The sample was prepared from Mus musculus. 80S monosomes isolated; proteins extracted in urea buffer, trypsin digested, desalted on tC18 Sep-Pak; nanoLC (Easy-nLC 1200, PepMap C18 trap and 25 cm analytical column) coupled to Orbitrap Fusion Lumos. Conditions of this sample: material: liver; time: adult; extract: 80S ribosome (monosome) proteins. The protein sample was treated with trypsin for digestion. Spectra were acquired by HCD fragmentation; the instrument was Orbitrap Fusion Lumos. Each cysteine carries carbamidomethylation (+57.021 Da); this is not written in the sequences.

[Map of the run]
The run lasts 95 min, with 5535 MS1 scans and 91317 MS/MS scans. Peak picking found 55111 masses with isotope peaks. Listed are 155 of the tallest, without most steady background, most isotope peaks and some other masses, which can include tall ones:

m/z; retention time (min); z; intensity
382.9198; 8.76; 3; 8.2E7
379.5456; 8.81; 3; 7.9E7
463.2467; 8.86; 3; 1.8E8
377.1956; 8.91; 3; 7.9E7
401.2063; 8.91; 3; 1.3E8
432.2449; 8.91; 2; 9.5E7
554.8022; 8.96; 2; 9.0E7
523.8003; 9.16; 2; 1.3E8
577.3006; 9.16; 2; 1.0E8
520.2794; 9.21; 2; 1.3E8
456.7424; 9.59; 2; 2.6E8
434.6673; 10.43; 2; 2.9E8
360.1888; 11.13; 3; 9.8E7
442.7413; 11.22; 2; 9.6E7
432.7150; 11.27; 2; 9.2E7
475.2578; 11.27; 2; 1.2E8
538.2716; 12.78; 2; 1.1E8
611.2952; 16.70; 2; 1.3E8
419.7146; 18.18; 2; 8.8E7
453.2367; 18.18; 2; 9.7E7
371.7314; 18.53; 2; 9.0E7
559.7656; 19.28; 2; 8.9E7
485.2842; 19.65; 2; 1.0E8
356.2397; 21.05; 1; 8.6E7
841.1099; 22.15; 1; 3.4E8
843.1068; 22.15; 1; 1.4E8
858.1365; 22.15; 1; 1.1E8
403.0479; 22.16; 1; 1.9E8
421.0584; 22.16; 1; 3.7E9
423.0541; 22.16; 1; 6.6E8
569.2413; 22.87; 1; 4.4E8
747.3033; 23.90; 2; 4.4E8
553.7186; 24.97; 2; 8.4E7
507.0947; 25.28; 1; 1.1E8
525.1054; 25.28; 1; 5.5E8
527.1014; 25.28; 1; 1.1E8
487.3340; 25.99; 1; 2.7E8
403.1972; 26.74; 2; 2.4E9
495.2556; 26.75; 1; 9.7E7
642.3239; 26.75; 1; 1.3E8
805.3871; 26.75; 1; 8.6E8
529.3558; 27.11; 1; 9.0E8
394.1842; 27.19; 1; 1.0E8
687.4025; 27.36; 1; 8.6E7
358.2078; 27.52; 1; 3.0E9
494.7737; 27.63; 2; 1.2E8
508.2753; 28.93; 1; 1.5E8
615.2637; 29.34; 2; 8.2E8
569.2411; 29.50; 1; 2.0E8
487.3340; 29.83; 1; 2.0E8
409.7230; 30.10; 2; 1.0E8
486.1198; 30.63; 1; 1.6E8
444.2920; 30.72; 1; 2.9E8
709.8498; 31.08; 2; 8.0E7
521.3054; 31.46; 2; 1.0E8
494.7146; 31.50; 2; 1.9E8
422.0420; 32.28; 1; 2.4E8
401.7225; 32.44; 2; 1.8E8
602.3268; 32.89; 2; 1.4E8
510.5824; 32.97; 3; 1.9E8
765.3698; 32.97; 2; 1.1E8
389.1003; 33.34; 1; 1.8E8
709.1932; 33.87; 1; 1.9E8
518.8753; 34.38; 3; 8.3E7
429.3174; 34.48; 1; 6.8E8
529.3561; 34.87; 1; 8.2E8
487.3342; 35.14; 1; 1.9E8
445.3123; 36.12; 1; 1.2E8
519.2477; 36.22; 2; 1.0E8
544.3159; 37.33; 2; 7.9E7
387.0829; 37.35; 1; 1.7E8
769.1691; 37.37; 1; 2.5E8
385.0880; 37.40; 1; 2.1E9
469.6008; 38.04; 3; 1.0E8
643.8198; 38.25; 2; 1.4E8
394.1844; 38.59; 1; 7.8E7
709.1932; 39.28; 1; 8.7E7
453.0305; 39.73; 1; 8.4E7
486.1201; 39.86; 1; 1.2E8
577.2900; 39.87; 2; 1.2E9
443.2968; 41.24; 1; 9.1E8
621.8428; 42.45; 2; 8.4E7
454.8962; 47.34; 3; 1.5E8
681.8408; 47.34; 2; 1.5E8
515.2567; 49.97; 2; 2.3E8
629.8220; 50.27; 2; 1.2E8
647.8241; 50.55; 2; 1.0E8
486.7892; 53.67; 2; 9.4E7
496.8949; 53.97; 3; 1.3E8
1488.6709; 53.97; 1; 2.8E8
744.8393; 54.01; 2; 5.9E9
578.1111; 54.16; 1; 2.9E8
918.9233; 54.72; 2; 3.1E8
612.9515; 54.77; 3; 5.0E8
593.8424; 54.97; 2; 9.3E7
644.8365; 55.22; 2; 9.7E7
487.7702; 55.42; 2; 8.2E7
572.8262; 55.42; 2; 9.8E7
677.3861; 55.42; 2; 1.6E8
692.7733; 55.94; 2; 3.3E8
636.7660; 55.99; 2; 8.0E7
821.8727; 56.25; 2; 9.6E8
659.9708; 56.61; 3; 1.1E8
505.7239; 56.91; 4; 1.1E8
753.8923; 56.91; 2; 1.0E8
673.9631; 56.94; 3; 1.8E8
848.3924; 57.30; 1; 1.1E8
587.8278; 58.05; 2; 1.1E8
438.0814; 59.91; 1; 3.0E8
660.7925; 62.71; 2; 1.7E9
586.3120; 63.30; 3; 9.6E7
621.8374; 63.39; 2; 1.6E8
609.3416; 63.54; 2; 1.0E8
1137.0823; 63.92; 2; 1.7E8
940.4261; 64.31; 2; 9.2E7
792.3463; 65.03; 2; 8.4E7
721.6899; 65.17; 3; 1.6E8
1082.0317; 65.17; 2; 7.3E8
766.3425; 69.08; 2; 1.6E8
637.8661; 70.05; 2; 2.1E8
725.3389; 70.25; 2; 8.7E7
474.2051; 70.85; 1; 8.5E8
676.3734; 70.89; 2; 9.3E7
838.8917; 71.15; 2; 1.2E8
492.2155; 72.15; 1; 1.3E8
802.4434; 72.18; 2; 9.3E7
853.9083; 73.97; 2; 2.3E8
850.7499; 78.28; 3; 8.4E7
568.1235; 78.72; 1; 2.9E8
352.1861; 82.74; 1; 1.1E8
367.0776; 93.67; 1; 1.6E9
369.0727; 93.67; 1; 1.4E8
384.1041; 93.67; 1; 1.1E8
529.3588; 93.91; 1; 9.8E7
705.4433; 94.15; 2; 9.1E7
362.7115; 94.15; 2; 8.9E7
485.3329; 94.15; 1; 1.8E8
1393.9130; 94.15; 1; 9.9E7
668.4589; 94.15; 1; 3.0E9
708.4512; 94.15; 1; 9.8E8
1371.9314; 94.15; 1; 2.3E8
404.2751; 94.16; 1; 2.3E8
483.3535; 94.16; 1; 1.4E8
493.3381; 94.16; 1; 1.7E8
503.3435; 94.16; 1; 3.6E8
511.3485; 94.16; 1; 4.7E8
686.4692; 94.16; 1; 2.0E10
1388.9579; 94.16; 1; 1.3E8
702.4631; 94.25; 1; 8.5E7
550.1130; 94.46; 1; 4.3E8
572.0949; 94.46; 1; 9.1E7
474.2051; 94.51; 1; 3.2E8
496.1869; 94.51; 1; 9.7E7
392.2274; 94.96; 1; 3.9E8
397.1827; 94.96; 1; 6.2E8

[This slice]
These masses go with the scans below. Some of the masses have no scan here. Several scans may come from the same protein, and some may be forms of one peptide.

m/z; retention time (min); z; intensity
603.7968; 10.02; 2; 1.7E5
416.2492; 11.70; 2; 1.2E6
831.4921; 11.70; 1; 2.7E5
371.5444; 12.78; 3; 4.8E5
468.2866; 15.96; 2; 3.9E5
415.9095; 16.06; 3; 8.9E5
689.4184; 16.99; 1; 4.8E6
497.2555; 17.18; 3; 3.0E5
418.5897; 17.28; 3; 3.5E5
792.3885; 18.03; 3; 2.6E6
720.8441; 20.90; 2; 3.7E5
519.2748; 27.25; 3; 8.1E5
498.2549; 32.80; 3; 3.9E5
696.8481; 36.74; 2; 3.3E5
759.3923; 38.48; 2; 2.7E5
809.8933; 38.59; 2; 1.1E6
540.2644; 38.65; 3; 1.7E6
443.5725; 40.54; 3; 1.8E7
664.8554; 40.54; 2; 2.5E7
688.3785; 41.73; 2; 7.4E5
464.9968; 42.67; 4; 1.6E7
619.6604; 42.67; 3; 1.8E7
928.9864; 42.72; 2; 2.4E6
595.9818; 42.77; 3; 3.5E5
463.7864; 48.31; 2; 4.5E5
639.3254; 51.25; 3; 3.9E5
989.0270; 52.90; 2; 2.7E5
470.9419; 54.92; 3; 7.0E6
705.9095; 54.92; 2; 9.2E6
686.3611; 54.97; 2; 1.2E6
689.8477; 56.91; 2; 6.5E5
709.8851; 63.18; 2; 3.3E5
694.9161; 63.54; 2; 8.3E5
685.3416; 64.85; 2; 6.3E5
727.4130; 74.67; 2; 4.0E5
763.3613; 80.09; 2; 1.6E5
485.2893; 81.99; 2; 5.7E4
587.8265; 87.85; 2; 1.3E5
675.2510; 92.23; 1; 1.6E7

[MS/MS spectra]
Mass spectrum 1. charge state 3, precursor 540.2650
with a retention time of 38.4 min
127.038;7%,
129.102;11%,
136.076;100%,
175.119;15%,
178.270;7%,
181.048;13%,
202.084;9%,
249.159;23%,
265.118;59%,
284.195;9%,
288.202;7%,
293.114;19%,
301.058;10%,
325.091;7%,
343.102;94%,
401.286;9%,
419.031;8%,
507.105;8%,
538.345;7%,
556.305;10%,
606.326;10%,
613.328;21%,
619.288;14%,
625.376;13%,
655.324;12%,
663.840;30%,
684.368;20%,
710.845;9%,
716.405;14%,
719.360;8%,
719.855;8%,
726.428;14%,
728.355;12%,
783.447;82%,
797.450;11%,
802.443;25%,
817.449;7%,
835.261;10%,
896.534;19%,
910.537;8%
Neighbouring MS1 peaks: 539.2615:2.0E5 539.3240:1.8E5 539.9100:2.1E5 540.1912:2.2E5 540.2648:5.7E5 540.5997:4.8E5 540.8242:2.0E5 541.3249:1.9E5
Call: YEDSNNLGTSHLLR
Chance of being right: 99%
Source protein: Cytochrome b-c1 complex subunit 2, mitochondrial (Uqcrc2, Q9DB77)
Fragment assignments:
* 136.076 = immonium Y
* 175.119 = y1
* 202.084 = internal SN
* 265.118 = a2
* 288.202 = y2
* 293.114 = b2
* 401.286 = y3
* 538.345 = y4
* 606.326 = y11^2
* 625.376 = y5
* 655.324 = y12-NH3^2
* 663.840 = y12^2
* 719.360 = y13-H2O^2
* 719.855 = y13-NH3^2
* 726.428 = y6
* 728.355 = y13^2
* 783.447 = y7
* 896.534 = y8

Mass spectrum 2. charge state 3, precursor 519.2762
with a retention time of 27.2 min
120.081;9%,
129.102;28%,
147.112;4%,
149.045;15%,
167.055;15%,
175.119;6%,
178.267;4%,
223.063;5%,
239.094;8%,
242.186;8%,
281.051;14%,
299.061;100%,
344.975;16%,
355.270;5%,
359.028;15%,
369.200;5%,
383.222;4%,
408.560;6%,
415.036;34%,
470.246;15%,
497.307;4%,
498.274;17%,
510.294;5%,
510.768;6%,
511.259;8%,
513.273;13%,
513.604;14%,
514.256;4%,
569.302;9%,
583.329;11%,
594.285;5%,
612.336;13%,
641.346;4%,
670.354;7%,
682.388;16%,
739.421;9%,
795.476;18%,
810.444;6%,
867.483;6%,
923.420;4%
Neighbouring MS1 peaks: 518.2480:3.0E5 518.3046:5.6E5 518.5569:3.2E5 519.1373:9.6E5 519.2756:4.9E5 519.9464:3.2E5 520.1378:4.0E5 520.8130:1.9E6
Call: QGFPMKQGVLTHGR
Chance of being right: 99%
Source protein: Small ribosomal subunit protein eS6 (Rps6, P62754)
Fragment assignments:
* 120.081 = immonium F
* 175.119 = y1
* 369.200 = y3
* 408.560 = y11^3
* 470.246 = y4
* 513.273 = prec-H2O^3
* 513.604 = prec-NH3^3
* 583.329 = y5
* 612.336 = y11^2
* 641.346 = internal PMKQGV
* 739.421 = y7
* 867.483 = y8

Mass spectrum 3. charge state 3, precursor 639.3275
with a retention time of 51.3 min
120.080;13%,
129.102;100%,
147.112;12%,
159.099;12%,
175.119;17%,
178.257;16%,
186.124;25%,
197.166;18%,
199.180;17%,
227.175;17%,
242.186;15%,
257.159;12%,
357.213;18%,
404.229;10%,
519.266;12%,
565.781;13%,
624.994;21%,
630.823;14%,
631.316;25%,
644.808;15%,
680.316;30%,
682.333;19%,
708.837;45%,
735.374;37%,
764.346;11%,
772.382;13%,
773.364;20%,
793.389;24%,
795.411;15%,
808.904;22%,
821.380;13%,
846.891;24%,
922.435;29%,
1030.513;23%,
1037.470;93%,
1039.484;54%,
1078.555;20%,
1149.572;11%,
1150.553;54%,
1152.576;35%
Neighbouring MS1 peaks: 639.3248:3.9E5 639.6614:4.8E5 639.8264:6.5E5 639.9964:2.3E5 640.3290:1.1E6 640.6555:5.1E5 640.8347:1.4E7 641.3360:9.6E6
Call: [Carbamyl]-AGKFPSLLTHNENM[Oxidation]VAK
Chance of being right: 30%
Next best: AGK[Carbamyl]FPSLLTHNENM[Oxidation]VAK, 5%
The fragments leave the site open.
Source protein: Large ribosomal subunit protein uL1 (Rpl10a, P53026), if the peptide is right
Fragment assignments for the first candidate:
* 120.080 = immonium F
* 129.102 = y1-H2O
* 147.112 = y1
* 631.316 = b6
* 735.374 = y13^2
* 808.904 = y14^2
* 821.380 = y7
* 1078.555 = b10-NH3

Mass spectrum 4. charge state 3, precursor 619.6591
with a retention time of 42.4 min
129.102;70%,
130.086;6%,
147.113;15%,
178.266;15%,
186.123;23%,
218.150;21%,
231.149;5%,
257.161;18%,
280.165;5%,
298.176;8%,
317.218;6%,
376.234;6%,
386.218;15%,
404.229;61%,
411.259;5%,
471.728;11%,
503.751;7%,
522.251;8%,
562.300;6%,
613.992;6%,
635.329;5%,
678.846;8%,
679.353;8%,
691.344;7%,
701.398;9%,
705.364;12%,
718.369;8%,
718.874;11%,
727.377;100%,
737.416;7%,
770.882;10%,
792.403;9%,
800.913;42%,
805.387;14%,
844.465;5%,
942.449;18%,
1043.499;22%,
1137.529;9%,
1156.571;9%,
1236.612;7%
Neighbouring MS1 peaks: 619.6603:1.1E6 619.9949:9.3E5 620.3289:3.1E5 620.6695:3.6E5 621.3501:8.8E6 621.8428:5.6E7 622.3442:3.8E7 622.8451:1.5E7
Call: AGKFPSLLTHNENMVAK
Chance of being right: 99%
Source protein: Large ribosomal subunit protein uL1 (Rpl10a, P53026)
Fragment assignments:
* 129.102 = y1-H2O
* 130.086 = y1-NH3
* 147.113 = y1
* 186.123 = internal GK
* 218.150 = y2
* 257.161 = b3
* 280.165 = internal PSL-H2O
* 298.176 = internal PSL
* 317.218 = y3
* 376.234 = a4
* 386.218 = b4-H2O
* 404.229 = b4
* 411.259 = internal PSLL
* 471.728 = y8^2
* 522.251 = y9^2
* 562.300 = y5
* 613.992 = prec-NH3^3
* 635.329 = y11^2
* 678.846 = y12^2
* 679.353 = y12^2 iso1
* 691.344 = y6
* 701.398 = b7
* 705.364 = b13^2
* 718.369 = y13-H2O^2
* 718.874 = y13-H2O^2 iso1
* 727.377 = y13^2
* 770.882 = b14^2
* 792.403 = y14-NH3^2
* 800.913 = y14^2
* 805.387 = y7
* 942.449 = y8
* 1043.499 = y9
* 1156.571 = y10

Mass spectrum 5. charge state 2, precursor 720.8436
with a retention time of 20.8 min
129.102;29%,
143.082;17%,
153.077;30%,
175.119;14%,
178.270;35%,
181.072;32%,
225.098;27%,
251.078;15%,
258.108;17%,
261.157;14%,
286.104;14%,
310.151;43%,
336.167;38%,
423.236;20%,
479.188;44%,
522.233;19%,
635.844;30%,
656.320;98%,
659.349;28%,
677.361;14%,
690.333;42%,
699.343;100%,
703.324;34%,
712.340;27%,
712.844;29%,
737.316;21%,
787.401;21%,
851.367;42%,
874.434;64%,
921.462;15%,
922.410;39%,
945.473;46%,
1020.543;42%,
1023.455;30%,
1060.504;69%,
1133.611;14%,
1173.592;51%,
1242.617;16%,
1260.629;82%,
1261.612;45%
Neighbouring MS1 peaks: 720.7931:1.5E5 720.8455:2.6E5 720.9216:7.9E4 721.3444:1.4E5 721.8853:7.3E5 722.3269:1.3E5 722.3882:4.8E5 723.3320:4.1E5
Call: [Carbamyl]-HSLDASQGTATGPR
Chance of being right: 90%
Source protein: Pyruvate dehydrogenase protein X component, mitochondrial (Pdhx, Q8BKZ9)
Fragment assignments:
* 153.077 = a1
* 175.119 = y1
* 181.072 = b1
* 522.233 = y11-NH3^2
* 659.349 = y7
* 712.340 = prec-NH3^2
* 712.844 = prec-NH3^2 iso1
* 787.401 = y8
* 874.434 = y9
* 922.410 = b9-H2O
* 945.473 = y10
* 1060.504 = y11
* 1173.592 = y12
* 1242.617 = y13-H2O
* 1260.629 = y13

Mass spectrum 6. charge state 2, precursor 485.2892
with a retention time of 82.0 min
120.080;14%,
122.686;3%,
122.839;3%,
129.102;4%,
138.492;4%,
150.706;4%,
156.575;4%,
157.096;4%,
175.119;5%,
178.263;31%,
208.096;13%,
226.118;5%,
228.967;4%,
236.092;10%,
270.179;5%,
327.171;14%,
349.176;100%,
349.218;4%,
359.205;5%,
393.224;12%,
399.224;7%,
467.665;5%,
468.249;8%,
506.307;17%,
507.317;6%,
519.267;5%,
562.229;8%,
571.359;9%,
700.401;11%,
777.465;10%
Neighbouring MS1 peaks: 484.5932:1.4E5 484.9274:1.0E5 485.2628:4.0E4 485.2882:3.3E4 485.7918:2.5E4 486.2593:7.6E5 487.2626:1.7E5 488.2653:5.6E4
Call: [Carbamyl]-LLEVIPSR
Chance of being right: 90%
Source protein: Peroxisomal bifunctional enzyme (Ehhadh, Q9DBM2)
Fragment assignments:
* 129.102 = a1
* 157.096 = b1
* 175.119 = y1
* 270.179 = b2
* 359.205 = y3
* 399.224 = b3
* 571.359 = y5
* 700.401 = y6

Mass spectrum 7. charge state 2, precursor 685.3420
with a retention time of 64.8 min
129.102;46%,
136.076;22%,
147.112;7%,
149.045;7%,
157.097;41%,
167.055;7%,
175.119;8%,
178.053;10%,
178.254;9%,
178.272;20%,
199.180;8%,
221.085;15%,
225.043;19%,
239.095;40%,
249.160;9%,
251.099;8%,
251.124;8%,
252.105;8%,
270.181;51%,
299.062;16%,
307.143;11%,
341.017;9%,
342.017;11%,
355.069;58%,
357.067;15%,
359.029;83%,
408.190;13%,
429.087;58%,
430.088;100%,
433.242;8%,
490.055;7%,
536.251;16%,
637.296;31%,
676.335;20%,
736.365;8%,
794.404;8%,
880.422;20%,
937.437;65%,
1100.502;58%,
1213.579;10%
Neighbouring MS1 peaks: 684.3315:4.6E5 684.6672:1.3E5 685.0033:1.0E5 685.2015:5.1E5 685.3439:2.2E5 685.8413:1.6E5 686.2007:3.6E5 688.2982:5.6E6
Call: [Carbamyl]-IIYGGSVTGATCK
Chance of being right: 90%
Source protein: Triosephosphate isomerase (Tpi1, P17751)
Fragment assignments:
* 129.102 = a1
* 136.076 = immonium Y
* 147.112 = y1
* 157.097 = b1
* 270.181 = b2
* 307.143 = y2
* 408.190 = y3
* 433.242 = b3
* 536.251 = y5
* 637.296 = y6
* 676.335 = prec-H2O^2
* 736.365 = y7
* 880.422 = y9
* 937.437 = y10
* 1100.502 = y11
* 1213.579 = y12

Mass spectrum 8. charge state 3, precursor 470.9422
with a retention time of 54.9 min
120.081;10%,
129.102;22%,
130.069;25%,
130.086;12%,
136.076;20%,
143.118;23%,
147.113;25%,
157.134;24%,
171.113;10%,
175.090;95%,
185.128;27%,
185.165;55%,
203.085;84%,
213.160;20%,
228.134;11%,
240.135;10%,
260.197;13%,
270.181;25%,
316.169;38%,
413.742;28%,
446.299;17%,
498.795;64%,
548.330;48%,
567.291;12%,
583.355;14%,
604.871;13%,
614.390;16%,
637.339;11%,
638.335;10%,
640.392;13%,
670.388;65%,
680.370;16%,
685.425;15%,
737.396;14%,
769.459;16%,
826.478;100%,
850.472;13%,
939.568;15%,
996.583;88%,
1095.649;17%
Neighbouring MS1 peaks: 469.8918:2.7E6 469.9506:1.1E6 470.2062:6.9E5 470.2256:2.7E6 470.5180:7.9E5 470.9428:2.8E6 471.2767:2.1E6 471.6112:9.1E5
Call: MALVGLGVSHSVLK
Chance of being right: 99%
Source protein: Cytochrome b-c1 complex subunit 2, mitochondrial (Uqcrc2, Q9DB77)
Fragment assignments:
* 129.102 = y1-H2O
* 130.086 = y1-NH3
* 143.118 = internal GL-CO
* 147.113 = y1
* 157.134 = internal AL-CO
* 171.113 = internal GL
* 175.090 = a2
* 185.128 = internal AL
* 185.165 = internal LV-CO
* 203.085 = b2
* 213.160 = internal LV
* 228.134 = internal GLG
* 260.197 = y2
* 270.181 = internal LVG
* 316.169 = b3
* 413.742 = y8^2
* 446.299 = y4
* 498.795 = y10^2
* 548.330 = y11^2
* 583.355 = y5
* 604.871 = y12^2
* 640.392 = y13^2
* 670.388 = y6
* 769.459 = y7
* 826.478 = y8
* 939.568 = y9
* 996.583 = y10
* 1095.649 = y11

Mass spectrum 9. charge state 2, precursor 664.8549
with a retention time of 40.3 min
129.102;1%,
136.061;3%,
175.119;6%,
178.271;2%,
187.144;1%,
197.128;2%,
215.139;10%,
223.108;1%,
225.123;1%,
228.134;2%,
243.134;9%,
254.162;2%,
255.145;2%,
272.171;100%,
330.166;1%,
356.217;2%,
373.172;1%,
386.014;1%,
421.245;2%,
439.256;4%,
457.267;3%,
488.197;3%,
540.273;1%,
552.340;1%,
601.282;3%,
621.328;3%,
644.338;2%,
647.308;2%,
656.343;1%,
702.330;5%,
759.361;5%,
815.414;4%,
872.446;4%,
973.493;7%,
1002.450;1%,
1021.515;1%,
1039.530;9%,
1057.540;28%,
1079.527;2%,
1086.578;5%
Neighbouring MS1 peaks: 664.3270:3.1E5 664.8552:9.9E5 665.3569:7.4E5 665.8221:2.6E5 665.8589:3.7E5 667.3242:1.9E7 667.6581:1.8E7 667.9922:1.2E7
Call: ELLTLDEKDPR
Chance of being right: 99%
Source protein: Small ribosomal subunit protein uS4 (Rps9, Q6ZWN5)
Fragment assignments:
* 175.119 = y1
* 215.139 = a2
* 225.123 = b2-H2O
* 243.134 = b2
* 254.162 = y2-H2O
* 255.145 = y2-NH3
* 272.171 = y2
* 330.166 = internal TLD
* 356.217 = b3
* 373.172 = internal DEK
* 439.256 = b4-H2O
* 457.267 = b4
* 488.197 = internal DEKD
* 552.340 = b5-H2O
* 644.338 = y5
* 656.343 = prec-NH3^2
* 759.361 = y6
* 872.446 = y7
* 973.493 = y8
* 1039.530 = b9-H2O
* 1057.540 = b9
* 1086.578 = y9

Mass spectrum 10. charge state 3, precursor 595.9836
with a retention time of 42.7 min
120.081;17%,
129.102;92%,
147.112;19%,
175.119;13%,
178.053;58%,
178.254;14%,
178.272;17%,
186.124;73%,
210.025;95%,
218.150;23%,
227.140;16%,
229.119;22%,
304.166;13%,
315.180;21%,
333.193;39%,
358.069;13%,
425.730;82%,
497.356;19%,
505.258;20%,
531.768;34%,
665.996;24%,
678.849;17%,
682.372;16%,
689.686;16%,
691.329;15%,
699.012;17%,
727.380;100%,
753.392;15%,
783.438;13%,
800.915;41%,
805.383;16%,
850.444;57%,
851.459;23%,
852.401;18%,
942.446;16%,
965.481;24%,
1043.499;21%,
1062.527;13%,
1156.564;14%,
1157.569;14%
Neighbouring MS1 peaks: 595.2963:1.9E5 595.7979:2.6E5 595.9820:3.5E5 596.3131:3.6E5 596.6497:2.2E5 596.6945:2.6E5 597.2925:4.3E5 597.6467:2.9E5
Relative to scan 4, this peptide measures about 71.03 Da lighter. The peaks in common include that scan's y2, y7, y8, y9, y10, y12^2, y13^2 and y14^2. Shifted by that mass: scan 4's b4 to 333.193 (b3 here).
Call: GKFPSLLTHNENMVAK
Chance of being right: 99%
Source protein: Large ribosomal subunit protein uL1 (Rpl10a, P53026)
Fragment assignments:
* 120.081 = immonium F
* 129.102 = y1-H2O
* 147.112 = y1
* 186.124 = b2
* 218.150 = y2
* 315.180 = b3-H2O
* 333.193 = b3
* 678.849 = y12^2
* 727.380 = y13^2
* 800.915 = y14^2
* 805.383 = y7
* 942.446 = y8
* 1043.499 = y9
* 1156.564 = y10
* 1157.569 = y10 iso1

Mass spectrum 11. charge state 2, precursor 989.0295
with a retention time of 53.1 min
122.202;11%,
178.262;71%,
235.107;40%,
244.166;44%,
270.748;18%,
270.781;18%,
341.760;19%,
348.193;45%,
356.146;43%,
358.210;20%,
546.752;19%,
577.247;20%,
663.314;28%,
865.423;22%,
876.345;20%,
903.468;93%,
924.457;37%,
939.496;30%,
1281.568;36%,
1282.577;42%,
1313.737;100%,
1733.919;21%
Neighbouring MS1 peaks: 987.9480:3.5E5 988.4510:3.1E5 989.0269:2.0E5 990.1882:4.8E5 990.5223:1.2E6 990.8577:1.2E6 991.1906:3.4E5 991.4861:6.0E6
Call: no reliable match

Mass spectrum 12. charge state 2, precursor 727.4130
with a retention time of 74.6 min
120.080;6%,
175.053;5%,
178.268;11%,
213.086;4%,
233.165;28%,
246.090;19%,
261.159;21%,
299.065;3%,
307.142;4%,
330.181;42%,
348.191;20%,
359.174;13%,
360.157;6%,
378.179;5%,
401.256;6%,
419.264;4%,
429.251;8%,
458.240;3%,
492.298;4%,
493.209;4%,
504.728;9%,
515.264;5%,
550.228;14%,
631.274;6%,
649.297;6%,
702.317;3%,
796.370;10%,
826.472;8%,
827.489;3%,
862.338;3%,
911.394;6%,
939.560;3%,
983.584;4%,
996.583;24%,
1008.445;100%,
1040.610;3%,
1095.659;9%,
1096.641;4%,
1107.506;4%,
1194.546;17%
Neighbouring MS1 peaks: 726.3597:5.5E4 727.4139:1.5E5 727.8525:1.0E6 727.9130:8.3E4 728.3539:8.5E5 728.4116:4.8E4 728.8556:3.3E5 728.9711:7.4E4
Call: [Carbamyl]-MALVGLGVSHSVLK
Chance of being right: 40%
Source protein: Cytochrome b-c1 complex subunit 2, mitochondrial (Uqcrc2, Q9DB77), if the peptide is right
Fragment assignments:
* 175.053 = b1
* 246.090 = b2
* 359.174 = b3
* 458.240 = b4
* 515.264 = b5
* 826.472 = y8
* 939.560 = y9
* 996.583 = y10
* 1095.659 = y11

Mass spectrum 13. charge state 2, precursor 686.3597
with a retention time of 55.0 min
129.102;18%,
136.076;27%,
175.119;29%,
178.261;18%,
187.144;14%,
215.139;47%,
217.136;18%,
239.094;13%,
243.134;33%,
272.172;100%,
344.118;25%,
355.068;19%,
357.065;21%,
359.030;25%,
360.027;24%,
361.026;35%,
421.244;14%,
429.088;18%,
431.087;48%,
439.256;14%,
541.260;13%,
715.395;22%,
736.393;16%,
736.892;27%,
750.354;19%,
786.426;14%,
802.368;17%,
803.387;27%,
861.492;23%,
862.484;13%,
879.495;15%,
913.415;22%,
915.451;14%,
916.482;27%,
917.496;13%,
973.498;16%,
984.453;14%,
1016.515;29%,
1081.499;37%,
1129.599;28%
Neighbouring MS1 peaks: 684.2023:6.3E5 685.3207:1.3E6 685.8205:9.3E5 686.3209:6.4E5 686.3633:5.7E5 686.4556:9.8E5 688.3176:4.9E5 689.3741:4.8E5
Relative to scan 9, the neutral mass is about 43.01 Da heavier. The peaks in common include that scan's b2, y1 and y2. Moved by the same mass: scan 9's y6 to 802.368, y7 to 915.451.
Call: ELLTLDEK[Carbamyl]DPR
Chance of being right: 90%
Source protein: Small ribosomal subunit protein uS4 (Rps9, Q6ZWN5)
Fragment assignments:
* 175.119 = y1
* 215.139 = a2
* 243.134 = b2
* 272.172 = y2
* 439.256 = b4-H2O
* 802.368 = y6
* 915.451 = y7

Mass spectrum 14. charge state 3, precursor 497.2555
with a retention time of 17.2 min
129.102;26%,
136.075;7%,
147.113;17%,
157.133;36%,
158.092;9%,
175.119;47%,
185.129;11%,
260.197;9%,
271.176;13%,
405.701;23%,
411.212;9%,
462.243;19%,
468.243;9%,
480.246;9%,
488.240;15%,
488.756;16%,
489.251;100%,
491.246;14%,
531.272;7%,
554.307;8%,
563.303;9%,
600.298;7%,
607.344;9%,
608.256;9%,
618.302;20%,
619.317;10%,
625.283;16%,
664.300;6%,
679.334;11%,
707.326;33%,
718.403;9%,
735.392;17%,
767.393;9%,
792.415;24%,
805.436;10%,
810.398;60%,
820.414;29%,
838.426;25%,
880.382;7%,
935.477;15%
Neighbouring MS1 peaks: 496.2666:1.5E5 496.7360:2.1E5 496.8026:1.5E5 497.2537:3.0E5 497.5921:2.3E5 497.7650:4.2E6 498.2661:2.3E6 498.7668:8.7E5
Call: [Carbamyl]-GRPGPVAGHSQMPR
Chance of being right: 35%
Source protein: Protein transport protein Sec31A (Sec31a, Q3UPL0), if the peptide is right
Fragment assignments:
* 158.092 = y1-NH3
* 175.119 = y1
* 411.212 = b4
* 480.246 = b10^2
* 491.246 = prec-H2O^3
* 531.272 = y4
* 600.298 = y5-H2O
* 618.302 = y5
* 735.392 = b8

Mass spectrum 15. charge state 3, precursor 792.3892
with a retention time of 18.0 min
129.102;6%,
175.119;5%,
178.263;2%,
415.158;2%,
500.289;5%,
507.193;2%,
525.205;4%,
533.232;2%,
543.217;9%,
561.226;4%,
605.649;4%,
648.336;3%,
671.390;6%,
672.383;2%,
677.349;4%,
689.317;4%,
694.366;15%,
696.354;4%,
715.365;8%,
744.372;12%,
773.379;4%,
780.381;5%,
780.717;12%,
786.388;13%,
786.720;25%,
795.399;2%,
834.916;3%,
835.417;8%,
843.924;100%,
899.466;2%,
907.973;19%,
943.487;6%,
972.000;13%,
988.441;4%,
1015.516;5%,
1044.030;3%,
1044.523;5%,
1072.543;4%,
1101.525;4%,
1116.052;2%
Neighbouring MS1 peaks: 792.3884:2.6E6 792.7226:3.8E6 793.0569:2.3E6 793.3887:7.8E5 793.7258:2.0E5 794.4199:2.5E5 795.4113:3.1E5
Call: GSSGGSGAKPSDTASEATRPATLNR
Chance of being right: 99%
Source protein: Eukaryotic translation initiation factor 4 gamma 1 (Eif4g1, Q6NZJ6)
Fragment assignments:
* 175.119 = y1
* 415.158 = b6-H2O
* 500.289 = y9^2
* 533.232 = a8
* 543.217 = b8-H2O
* 561.226 = b8
* 671.390 = y6
* 689.317 = b9
* 694.366 = y13^2
* 715.365 = y22^3
* 744.372 = y23^3
* 773.379 = y24^3
* 786.720 = prec-NH3^3
* 795.399 = y15^2
* 834.916 = y16-H2O^2
* 835.417 = y16-NH3^2
* 843.924 = y16^2
* 899.466 = y17-NH3^2
* 907.973 = y17^2
* 943.487 = y18^2
* 972.000 = y19^2
* 988.441 = b12
* 1015.516 = y20^2
* 1044.030 = y21^2
* 1044.523 = y21^2 iso1
* 1072.543 = y22^2
* 1116.052 = y23^2

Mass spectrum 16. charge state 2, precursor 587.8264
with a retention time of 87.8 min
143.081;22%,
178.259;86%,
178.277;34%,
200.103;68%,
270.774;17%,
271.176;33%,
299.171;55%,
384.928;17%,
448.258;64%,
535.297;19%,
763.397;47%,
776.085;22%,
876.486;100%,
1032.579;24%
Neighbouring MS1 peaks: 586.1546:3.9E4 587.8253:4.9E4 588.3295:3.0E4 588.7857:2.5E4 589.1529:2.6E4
Call: [Carbamyl]-VGVIDLSPFGK
Chance of being right: 85%
Source protein: Dimethylglycine dehydrogenase, mitochondrial (Dmgdh, Q9DBT9)
Fragment assignments:
* 143.081 = b1
* 200.103 = b2
* 271.176 = a3
* 299.171 = b3
* 448.258 = y4
* 535.297 = y5
* 763.397 = y7
* 876.486 = y8
* 1032.579 = y10

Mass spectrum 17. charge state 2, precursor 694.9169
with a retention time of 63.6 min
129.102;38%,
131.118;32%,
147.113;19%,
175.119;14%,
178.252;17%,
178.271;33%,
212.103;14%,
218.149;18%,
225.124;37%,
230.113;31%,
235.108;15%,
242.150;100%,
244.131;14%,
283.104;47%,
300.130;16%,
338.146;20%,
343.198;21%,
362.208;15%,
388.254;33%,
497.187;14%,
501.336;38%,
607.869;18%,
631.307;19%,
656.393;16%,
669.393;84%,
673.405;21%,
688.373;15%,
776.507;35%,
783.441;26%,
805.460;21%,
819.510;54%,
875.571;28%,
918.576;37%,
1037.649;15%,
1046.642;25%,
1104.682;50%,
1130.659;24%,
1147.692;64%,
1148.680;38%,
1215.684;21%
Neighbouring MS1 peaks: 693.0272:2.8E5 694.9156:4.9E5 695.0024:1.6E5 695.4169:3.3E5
Call: LQTQVFK[Carbamyl]LGLAK
Chance of being right: 90%
Source protein: Small ribosomal subunit protein uS4 (Rps9, Q6ZWN5)
Fragment assignments:
* 129.102 = y1-H2O
* 147.113 = y1
* 218.149 = y2
* 225.124 = b2-NH3
* 242.150 = b2
* 343.198 = b3
* 388.254 = y4
* 501.336 = y5
* 819.510 = y7
* 918.576 = y8
* 1046.642 = y9
* 1130.659 = y10-NH3
* 1147.692 = y10

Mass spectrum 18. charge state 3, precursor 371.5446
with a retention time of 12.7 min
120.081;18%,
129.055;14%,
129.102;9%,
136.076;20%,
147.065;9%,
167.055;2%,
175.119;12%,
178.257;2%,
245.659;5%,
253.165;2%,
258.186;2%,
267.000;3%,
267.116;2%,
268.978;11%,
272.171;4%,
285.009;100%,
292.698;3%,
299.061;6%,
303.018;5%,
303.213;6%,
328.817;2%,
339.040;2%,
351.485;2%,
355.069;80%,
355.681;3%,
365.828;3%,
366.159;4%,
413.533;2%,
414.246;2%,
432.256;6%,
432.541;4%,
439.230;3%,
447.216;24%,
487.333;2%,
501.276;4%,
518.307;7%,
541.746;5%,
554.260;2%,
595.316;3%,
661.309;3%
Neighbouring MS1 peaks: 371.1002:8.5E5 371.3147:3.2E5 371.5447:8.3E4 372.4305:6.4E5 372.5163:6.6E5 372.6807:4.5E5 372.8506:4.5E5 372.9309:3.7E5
Call: LRTFYEKR
Chance of being right: 99%
Source protein: Small ribosomal subunit protein eS6 (Rps6, P62754)
Fragment assignments:
* 120.081 = immonium F
* 136.076 = immonium Y
* 175.119 = y1
* 253.165 = b2-NH3
* 303.213 = y2
* 414.246 = y3-H2O
* 432.256 = y3
* 501.276 = b4-NH3
* 518.307 = b4
* 595.316 = y4

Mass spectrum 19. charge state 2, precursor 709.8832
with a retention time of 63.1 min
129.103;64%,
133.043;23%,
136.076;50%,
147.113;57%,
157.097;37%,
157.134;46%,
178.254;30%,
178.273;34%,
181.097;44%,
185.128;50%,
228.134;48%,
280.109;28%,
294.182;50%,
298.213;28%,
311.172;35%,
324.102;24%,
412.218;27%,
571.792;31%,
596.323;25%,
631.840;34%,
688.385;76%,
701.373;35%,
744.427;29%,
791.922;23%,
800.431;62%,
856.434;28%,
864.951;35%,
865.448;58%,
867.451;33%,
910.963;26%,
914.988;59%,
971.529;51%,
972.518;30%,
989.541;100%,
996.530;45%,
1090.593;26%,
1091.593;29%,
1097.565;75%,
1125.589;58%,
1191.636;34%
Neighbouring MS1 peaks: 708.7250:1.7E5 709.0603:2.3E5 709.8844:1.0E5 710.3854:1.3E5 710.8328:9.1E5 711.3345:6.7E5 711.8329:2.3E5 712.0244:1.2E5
Call: [Carbamyl]-LATTPVRVDEFK
Chance of being right: 85%
Source protein: Dimethylglycine dehydrogenase, mitochondrial (Dmgdh, Q9DBT9)
Fragment assignments:
* 129.103 = a1
* 147.113 = y1
* 157.097 = b1
* 228.134 = b2
* 294.182 = y2
* 311.172 = b3-H2O
* 412.218 = b4-H2O
* 596.323 = y10^2
* 631.840 = y11^2
* 701.373 = prec-NH3^2
* 971.529 = y8-H2O
* 972.518 = y8-NH3
* 989.541 = y8
* 1090.593 = y9
* 1091.593 = y9 iso1
* 1125.589 = b10
* 1191.636 = y10

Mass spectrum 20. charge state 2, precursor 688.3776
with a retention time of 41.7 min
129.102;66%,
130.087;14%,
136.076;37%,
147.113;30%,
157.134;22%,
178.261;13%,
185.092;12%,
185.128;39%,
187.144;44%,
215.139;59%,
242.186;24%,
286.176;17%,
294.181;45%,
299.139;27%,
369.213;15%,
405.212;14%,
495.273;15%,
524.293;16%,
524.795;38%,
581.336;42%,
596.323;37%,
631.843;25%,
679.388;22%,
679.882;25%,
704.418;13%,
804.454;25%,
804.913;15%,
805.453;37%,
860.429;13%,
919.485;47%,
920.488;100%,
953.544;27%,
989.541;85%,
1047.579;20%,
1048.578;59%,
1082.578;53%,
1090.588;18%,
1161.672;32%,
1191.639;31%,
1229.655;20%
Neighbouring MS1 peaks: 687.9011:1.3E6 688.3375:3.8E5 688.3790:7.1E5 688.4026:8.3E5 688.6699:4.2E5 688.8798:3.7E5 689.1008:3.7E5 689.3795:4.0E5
Against scan 19, this peptide measures about 43.01 Da lighter. Shared peaks include that scan's y1, y2, y8, y9, y10, y10^2 and y11^2. Moved by the same mass: scan 19's b2 to 185.128, b10 to 1082.578.
Call: LATTPVRVDEFK
Chance of being right: 90%
Source protein: Dimethylglycine dehydrogenase, mitochondrial (Dmgdh, Q9DBT9)
Fragment assignments:
* 129.102 = y1-H2O
* 130.087 = y1-NH3
* 147.113 = y1
* 157.134 = a2
* 185.128 = b2
* 286.176 = b3
* 294.181 = y2
* 369.213 = b4-H2O
* 405.212 = y3-H2O
* 495.273 = y8^2
* 596.323 = y10^2
* 631.843 = y11^2
* 953.544 = b9
* 989.541 = y8
* 1082.578 = b10
* 1090.588 = y9
* 1191.639 = y10
* 1229.655 = b11

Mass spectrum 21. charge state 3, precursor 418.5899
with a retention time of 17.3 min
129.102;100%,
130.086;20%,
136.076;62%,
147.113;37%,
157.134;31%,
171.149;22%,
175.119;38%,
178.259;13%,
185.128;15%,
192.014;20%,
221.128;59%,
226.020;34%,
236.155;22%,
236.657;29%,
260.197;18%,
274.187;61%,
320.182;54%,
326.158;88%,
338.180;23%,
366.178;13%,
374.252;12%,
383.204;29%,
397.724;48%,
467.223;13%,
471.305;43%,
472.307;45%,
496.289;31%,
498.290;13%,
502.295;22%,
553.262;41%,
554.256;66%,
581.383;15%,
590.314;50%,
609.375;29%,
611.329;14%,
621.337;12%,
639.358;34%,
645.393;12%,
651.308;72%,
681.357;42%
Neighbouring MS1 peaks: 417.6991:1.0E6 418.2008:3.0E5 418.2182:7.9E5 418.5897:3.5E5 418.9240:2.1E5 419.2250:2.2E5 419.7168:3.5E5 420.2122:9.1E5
Call: RPEILKQEIK
Chance of being right: 99%
Source protein: AP-2 complex subunit beta (Ap2b1, Q9DBG3)
Fragment assignments:
* 129.102 = y1-H2O
* 130.086 = y1-NH3
* 147.113 = y1
* 260.197 = y2
* 366.178 = b3-NH3
* 383.204 = b3
* 496.289 = b4
* 609.375 = b5
* 645.393 = y5

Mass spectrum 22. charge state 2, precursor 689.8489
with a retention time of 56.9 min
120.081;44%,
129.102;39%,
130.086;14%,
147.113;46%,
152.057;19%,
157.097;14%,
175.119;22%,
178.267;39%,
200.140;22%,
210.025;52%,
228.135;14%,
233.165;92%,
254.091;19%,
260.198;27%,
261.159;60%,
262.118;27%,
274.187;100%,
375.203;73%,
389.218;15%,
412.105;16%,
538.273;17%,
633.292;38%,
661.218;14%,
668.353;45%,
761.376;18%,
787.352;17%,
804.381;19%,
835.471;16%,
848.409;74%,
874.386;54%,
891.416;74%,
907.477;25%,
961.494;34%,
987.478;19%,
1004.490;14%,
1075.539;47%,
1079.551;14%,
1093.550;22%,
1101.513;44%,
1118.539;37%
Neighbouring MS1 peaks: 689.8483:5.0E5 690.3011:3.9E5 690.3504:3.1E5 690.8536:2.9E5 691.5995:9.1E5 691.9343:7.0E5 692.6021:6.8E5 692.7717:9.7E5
Call: LFNLSK[Carbamyl]EDDVR
Chance of being right: 90%
Source protein: Small ribosomal subunit protein eS6 (Rps6, P62754)
Fragment assignments:
* 120.081 = immonium F
* 175.119 = y1
* 200.140 = internal NL-CO
* 228.135 = internal NL
* 233.165 = a2
* 261.159 = b2
* 262.118 = internal FN
* 274.187 = y2
* 375.203 = b3
* 389.218 = y3
* 787.352 = y6-NH3
* 804.381 = y6
* 874.386 = y7-NH3
* 891.416 = y7
* 987.478 = y8-NH3
* 1004.490 = y8
* 1101.513 = y9-NH3
* 1118.539 = y9

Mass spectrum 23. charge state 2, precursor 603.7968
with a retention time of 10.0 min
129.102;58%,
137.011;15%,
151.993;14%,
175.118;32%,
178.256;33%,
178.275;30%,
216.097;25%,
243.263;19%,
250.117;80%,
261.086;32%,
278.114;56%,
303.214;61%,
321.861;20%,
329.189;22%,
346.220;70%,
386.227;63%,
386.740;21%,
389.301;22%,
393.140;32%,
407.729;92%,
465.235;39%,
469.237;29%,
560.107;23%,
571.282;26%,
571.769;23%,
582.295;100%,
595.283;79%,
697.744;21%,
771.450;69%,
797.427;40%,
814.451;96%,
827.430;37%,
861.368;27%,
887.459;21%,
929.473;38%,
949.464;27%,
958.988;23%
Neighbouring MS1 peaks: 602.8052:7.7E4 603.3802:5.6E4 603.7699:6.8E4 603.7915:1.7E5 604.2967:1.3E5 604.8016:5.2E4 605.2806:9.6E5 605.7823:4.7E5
Call: NYDPQKDK[Carbamyl]R
Chance of being right: 80%
Next best: NYDPQK[Carbamyl]DKR, 10%
The fragments leave the site open.
Source protein: Large ribosomal subunit protein uL1 (Rpl10a, P53026)
Fragment assignments for the first candidate:
* 175.118 = y1
* 250.117 = a2
* 261.086 = b2-NH3
* 278.114 = b2
* 329.189 = y2-NH3
* 346.220 = y2
* 393.140 = b3
* 407.729 = y6^2
* 465.235 = y7^2
* 469.237 = internal DPQK
* 595.283 = prec-NH3^2
* 797.427 = y6-NH3
* 814.451 = y6
* 861.368 = b7
* 929.473 = y7

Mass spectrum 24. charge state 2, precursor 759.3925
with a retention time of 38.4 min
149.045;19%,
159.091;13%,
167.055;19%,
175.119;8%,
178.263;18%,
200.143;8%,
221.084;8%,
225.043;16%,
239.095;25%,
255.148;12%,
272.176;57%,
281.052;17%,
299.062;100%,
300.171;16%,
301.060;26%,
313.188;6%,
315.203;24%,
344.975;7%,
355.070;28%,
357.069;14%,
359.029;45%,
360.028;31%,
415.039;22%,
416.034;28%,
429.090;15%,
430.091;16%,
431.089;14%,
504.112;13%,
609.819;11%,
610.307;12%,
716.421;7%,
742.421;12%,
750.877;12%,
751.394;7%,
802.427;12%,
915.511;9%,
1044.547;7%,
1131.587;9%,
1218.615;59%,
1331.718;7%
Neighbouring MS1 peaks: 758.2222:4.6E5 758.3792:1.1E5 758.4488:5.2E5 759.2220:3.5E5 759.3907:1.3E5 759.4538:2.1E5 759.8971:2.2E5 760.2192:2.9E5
Call: WLSSEIEETKPAK
Chance of being right: 99%
Source protein: NADH dehydrogenase [ubiquinone] 1 alpha subcomplex subunit 9, mitochondrial (Ndufa9, Q9DC69)
Fragment assignments:
* 159.091 = immonium W
* 272.176 = a2
* 300.171 = b2
* 315.203 = y3
* 609.819 = y11^2
* 750.877 = prec-NH3^2
* 802.427 = y7
* 915.511 = y8
* 1044.547 = y9
* 1131.587 = y10
* 1218.615 = y11
* 1331.718 = y12

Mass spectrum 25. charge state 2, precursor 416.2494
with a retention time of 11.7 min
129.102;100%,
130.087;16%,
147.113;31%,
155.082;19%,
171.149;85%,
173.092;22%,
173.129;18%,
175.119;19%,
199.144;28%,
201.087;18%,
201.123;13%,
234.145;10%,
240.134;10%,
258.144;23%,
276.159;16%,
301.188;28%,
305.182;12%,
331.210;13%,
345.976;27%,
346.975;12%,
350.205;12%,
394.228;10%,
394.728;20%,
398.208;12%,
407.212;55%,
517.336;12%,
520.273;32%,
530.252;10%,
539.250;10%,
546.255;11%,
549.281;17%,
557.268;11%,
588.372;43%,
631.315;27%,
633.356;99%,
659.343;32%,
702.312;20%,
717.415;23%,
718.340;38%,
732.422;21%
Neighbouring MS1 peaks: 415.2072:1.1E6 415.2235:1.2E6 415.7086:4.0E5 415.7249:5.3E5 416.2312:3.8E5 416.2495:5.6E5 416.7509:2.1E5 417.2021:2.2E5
Call: VVLSQASK
Chance of being right: 99%
Source protein: Protein transport protein Sec31A (Sec31a, Q3UPL0)
Fragment assignments:
* 129.102 = y1-H2O
* 130.087 = y1-NH3
* 147.113 = y1
* 171.149 = a2
* 199.144 = b2
* 234.145 = y2
* 305.182 = y3
* 520.273 = y5
* 633.356 = y6
* 732.422 = y7

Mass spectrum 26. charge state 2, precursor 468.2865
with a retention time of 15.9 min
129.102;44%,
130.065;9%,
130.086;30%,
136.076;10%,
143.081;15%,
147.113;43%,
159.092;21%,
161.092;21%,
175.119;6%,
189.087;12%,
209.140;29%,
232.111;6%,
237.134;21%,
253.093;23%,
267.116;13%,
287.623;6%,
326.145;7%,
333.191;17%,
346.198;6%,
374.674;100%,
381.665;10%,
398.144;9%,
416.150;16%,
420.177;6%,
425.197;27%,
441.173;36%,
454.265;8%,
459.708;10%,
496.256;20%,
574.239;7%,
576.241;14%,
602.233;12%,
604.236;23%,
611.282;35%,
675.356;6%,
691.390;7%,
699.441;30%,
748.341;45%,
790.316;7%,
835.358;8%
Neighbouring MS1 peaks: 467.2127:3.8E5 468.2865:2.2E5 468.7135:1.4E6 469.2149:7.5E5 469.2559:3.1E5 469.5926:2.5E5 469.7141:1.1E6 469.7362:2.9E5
Call: HVPSGIVVK
Chance of being right: 90%
Source protein: Mitochondrial translation release factor in rescue (Mtrfr, Q80VP5)
Fragment assignments:
* 129.102 = y1-H2O
* 130.086 = y1-NH3
* 147.113 = y1
* 209.140 = a2
* 237.134 = b2
* 699.441 = y7
Likely interfering peptide: STHDYWK [z=2] - b2 189.087, b3 326.145, y2 333.191, b4 441.173, y3 496.256, b5 604.236, y4 611.282, y5 748.341, b6 790.316

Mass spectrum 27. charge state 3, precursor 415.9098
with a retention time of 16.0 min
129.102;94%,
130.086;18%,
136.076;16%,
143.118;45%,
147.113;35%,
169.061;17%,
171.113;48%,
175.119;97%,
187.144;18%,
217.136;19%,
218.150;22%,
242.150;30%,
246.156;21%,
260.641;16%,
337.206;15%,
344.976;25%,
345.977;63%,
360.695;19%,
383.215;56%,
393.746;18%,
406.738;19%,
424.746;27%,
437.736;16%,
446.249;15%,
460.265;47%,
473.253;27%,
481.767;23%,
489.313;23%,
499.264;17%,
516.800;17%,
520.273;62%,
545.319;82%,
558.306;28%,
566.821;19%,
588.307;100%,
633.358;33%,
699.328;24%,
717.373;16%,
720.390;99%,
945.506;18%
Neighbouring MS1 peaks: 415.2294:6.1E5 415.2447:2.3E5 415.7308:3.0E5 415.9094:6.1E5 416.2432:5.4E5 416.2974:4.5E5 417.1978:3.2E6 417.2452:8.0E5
Call: [Carbamyl]-LGLAKSIHHAR
Chance of being right: 75%
Next best: LGLAK[Carbamyl]SIHHAR, 15%
The fragments leave the site open.
Source protein: Small ribosomal subunit protein uS4 (Rps9, Q6ZWN5)
Fragment assignments for the first candidate:
* 129.102 = a1
* 143.118 = internal GL-CO
* 171.113 = internal GL
* 175.119 = y1
* 242.150 = internal GLA
* 246.156 = y2
* 260.641 = y4^2
* 360.695 = y6^2
* 383.215 = y3
* 424.746 = y7^2
* 460.265 = y8^2
* 520.273 = y4
* 545.319 = y10^2
* 633.358 = y5
* 720.390 = y6

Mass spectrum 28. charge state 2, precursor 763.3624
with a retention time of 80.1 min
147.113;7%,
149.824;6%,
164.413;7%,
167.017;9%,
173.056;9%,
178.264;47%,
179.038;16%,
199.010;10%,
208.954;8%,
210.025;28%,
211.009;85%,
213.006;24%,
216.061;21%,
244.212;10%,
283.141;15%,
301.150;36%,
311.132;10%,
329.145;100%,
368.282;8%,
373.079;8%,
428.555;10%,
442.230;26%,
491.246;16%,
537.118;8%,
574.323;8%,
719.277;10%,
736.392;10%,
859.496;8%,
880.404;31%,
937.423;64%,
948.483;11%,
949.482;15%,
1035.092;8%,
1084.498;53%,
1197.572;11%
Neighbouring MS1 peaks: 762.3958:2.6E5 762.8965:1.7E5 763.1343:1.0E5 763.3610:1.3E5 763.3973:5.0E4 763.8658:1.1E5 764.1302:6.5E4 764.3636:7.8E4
Call: [Carbamyl]-DGLLFGPYESQEK
Chance of being right: 70%
Source protein: Dimethylglycine dehydrogenase, mitochondrial (Dmgdh, Q9DBT9), if the peptide is right
Fragment assignments:
* 147.113 = y1
* 216.061 = b2
* 301.150 = a3
* 311.132 = b3-H2O
* 329.145 = b3
* 442.230 = b4
* 491.246 = y4
* 880.404 = y7
* 937.423 = y8
* 1084.498 = y9
* 1197.572 = y10

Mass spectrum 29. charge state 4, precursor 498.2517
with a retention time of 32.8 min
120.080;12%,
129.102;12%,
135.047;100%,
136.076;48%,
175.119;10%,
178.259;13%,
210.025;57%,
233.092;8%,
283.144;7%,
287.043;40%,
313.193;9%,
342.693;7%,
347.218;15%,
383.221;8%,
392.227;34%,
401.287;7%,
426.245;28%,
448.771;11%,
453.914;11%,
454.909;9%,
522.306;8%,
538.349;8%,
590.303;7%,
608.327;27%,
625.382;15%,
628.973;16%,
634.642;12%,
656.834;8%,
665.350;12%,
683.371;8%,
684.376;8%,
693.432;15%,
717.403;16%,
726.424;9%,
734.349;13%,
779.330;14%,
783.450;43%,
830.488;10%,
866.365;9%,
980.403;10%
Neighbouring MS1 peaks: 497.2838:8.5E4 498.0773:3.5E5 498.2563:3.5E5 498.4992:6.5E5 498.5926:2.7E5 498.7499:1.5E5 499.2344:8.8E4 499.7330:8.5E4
Against scan 1, the neutral mass is about 371.20 Da heavier. Shared peaks include scan 1's y1, y3, y4, y5, y6 and y7.
Call: AGSRYEDSNNLGTSHLLR
Chance of being right: 90%
Source protein: Cytochrome b-c1 complex subunit 2, mitochondrial (Uqcrc2, Q9DB77)
Fragment assignments:
* 136.076 = immonium Y
* 175.119 = y1
* 313.193 = y5^2
* 383.221 = y7-H2O^2
* 392.227 = y7^2
* 401.287 = y3
* 448.771 = y8^2
* 538.349 = y4
* 625.382 = y5
* 726.424 = y6
* 779.330 = b7
* 783.450 = y7
* 866.365 = b8
* 980.403 = b9

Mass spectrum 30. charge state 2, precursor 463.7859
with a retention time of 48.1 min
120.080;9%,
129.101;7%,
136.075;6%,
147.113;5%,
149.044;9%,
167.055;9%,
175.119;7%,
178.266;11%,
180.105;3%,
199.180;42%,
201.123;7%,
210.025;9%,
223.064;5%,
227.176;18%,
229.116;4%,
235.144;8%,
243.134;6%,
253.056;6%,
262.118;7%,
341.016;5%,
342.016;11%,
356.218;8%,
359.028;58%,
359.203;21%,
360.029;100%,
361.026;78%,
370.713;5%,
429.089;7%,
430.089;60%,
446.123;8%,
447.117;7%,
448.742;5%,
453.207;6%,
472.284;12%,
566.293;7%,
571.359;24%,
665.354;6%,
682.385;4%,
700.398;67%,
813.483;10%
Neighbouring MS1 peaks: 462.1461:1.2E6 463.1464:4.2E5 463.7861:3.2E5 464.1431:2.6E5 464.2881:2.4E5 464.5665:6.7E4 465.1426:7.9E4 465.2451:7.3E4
Relative to scan 6, this peptide measures about 43.01 Da lighter. Recurring here: that scan's y1, y3, y5 and y6. Shifted by that mass: that scan's b2 to 227.176, b3 to 356.218.
Call: LLEVIPSR
Chance of being right: 99%
Source protein: Peroxisomal bifunctional enzyme (Ehhadh, Q9DBM2)
Fragment assignments:
* 175.119 = y1
* 199.180 = a2
* 227.176 = b2
* 356.218 = b3
* 359.203 = y3
* 472.284 = y4
* 571.359 = y5
* 682.385 = y6-H2O
* 700.398 = y6
* 813.483 = y7

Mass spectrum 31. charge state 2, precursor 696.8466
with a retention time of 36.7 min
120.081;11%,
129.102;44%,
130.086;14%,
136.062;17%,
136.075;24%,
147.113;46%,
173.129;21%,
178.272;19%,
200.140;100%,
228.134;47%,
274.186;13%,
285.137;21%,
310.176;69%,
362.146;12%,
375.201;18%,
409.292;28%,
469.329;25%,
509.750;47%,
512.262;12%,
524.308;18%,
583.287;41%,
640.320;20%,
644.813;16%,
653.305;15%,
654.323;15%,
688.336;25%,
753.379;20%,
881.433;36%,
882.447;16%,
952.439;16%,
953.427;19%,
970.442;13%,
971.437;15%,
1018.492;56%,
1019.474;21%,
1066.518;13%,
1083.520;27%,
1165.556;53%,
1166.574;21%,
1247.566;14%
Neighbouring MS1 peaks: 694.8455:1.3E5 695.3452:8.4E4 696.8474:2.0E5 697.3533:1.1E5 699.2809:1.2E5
Call: NIFHQNDTIYK
Chance of being right: 99%
Source protein: Cytochrome P450 4A10 (Cyp4a10, O88833)
Fragment assignments:
* 120.081 = immonium F
* 129.102 = y1-H2O
* 130.086 = y1-NH3
* 136.075 = immonium Y
* 147.113 = y1
* 200.140 = a2
* 228.134 = b2
* 310.176 = y2
* 375.201 = b3
* 509.750 = y8^2
* 512.262 = b4
* 524.308 = y4
* 583.287 = y9^2
* 640.320 = b5
* 688.336 = prec-NH3^2
* 753.379 = y6
* 881.433 = y7
* 952.439 = b8-H2O
* 970.442 = b8
* 1018.492 = y8
* 1083.520 = b9
* 1165.556 = y9

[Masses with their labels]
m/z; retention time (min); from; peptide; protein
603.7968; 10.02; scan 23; NYDPQKDK[Carbamyl]R (site uncertain); Rpl10a
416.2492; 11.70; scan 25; VVLSQASK; Sec31a
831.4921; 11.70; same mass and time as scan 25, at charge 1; VVLSQASK; Sec31a
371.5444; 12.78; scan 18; LRTFYEKR; Rps6
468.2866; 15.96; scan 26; HVPSGIVVK; Mtrfr
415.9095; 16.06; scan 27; [Carbamyl]-LGLAKSIHHAR (site uncertain); Rps9
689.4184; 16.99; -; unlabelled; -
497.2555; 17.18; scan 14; [Carbamyl]-GRPGPVAGHSQMPR (only a guess); Sec31a, if the peptide is right
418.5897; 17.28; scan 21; RPEILKQEIK; Ap2b1
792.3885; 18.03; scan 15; GSSGGSGAKPSDTASEATRPATLNR; Eif4g1
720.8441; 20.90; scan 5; [Carbamyl]-HSLDASQGTATGPR; Pdhx
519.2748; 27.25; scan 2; QGFPMKQGVLTHGR; Rps6
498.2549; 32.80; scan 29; AGSRYEDSNNLGTSHLLR; Uqcrc2
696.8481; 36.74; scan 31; NIFHQNDTIYK; Cyp4a10
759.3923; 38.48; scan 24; WLSSEIEETKPAK; Ndufa9
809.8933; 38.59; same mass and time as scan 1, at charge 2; YEDSNNLGTSHLLR; Uqcrc2
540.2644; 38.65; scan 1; YEDSNNLGTSHLLR; Uqcrc2
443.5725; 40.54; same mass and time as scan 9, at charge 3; ELLTLDEKDPR; Rps9
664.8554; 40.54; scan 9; ELLTLDEKDPR; Rps9
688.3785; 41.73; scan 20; LATTPVRVDEFK; Dmgdh
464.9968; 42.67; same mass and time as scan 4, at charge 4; AGKFPSLLTHNENMVAK; Rpl10a
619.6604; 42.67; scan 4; AGKFPSLLTHNENMVAK; Rpl10a
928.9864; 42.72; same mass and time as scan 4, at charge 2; AGKFPSLLTHNENMVAK; Rpl10a
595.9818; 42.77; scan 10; GKFPSLLTHNENMVAK; Rpl10a
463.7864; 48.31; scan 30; LLEVIPSR; Ehhadh
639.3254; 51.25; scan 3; [Carbamyl]-AGKFPSLLTHNENM[Oxidation]VAK (only a guess); Rpl10a, if the peptide is right
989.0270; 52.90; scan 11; unlabelled; -
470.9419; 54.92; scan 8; MALVGLGVSHSVLK; Uqcrc2
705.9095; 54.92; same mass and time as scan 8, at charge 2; MALVGLGVSHSVLK; Uqcrc2
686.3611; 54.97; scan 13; ELLTLDEK[Carbamyl]DPR; Rps9
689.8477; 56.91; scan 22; LFNLSK[Carbamyl]EDDVR; Rps6
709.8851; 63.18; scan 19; [Carbamyl]-LATTPVRVDEFK; Dmgdh
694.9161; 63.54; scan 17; LQTQVFK[Carbamyl]LGLAK; Rps9
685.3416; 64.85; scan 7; [Carbamyl]-IIYGGSVTGATCK; Tpi1
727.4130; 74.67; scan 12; [Carbamyl]-MALVGLGVSHSVLK (only a guess); Uqcrc2, if the peptide is right
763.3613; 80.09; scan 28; [Carbamyl]-DGLLFGPYESQEK (uncertain); Dmgdh, if the peptide is right
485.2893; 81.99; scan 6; [Carbamyl]-LLEVIPSR; Ehhadh
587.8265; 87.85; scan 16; [Carbamyl]-VGVIDLSPFGK; Dmgdh
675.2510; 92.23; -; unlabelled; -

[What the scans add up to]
- Scans 1, 8 and 29: 3 peptides of Cytochrome b-c1 complex subunit 2, mitochondrial (Uqcrc2, Q9DB77). These scans cover residues 67-84 and 218-231 of its 453 residues. Scan 12 may belong here too.
- Scans 2, 18 and 22: 3 peptides of Small ribosomal subunit protein eS6 (Rps6, P62754). These scans cover residues 24-31, 59-72 and 144-154 of its 249 residues.
- Scans 4, 10 and 23: 3 peptides of Large ribosomal subunit protein uL1 (Rpl10a, P53026). These scans cover residues 40-48 and 131-147 of its 217 residues. Scan 3 may belong here too.
- Scans 9, 13, 17 and 27: 3 peptides of Small ribosomal subunit protein uS4 (Rps9, Q6ZWN5). These scans cover residues 59-69 and 110-127 of its 194 residues.
- Scans 16, 19 and 20: 2 peptides of Dimethylglycine dehydrogenase, mitochondrial (Dmgdh, Q9DBT9). These scans cover residues 130-141 and 522-532 of its 869 residues. Scan 28 may belong here too.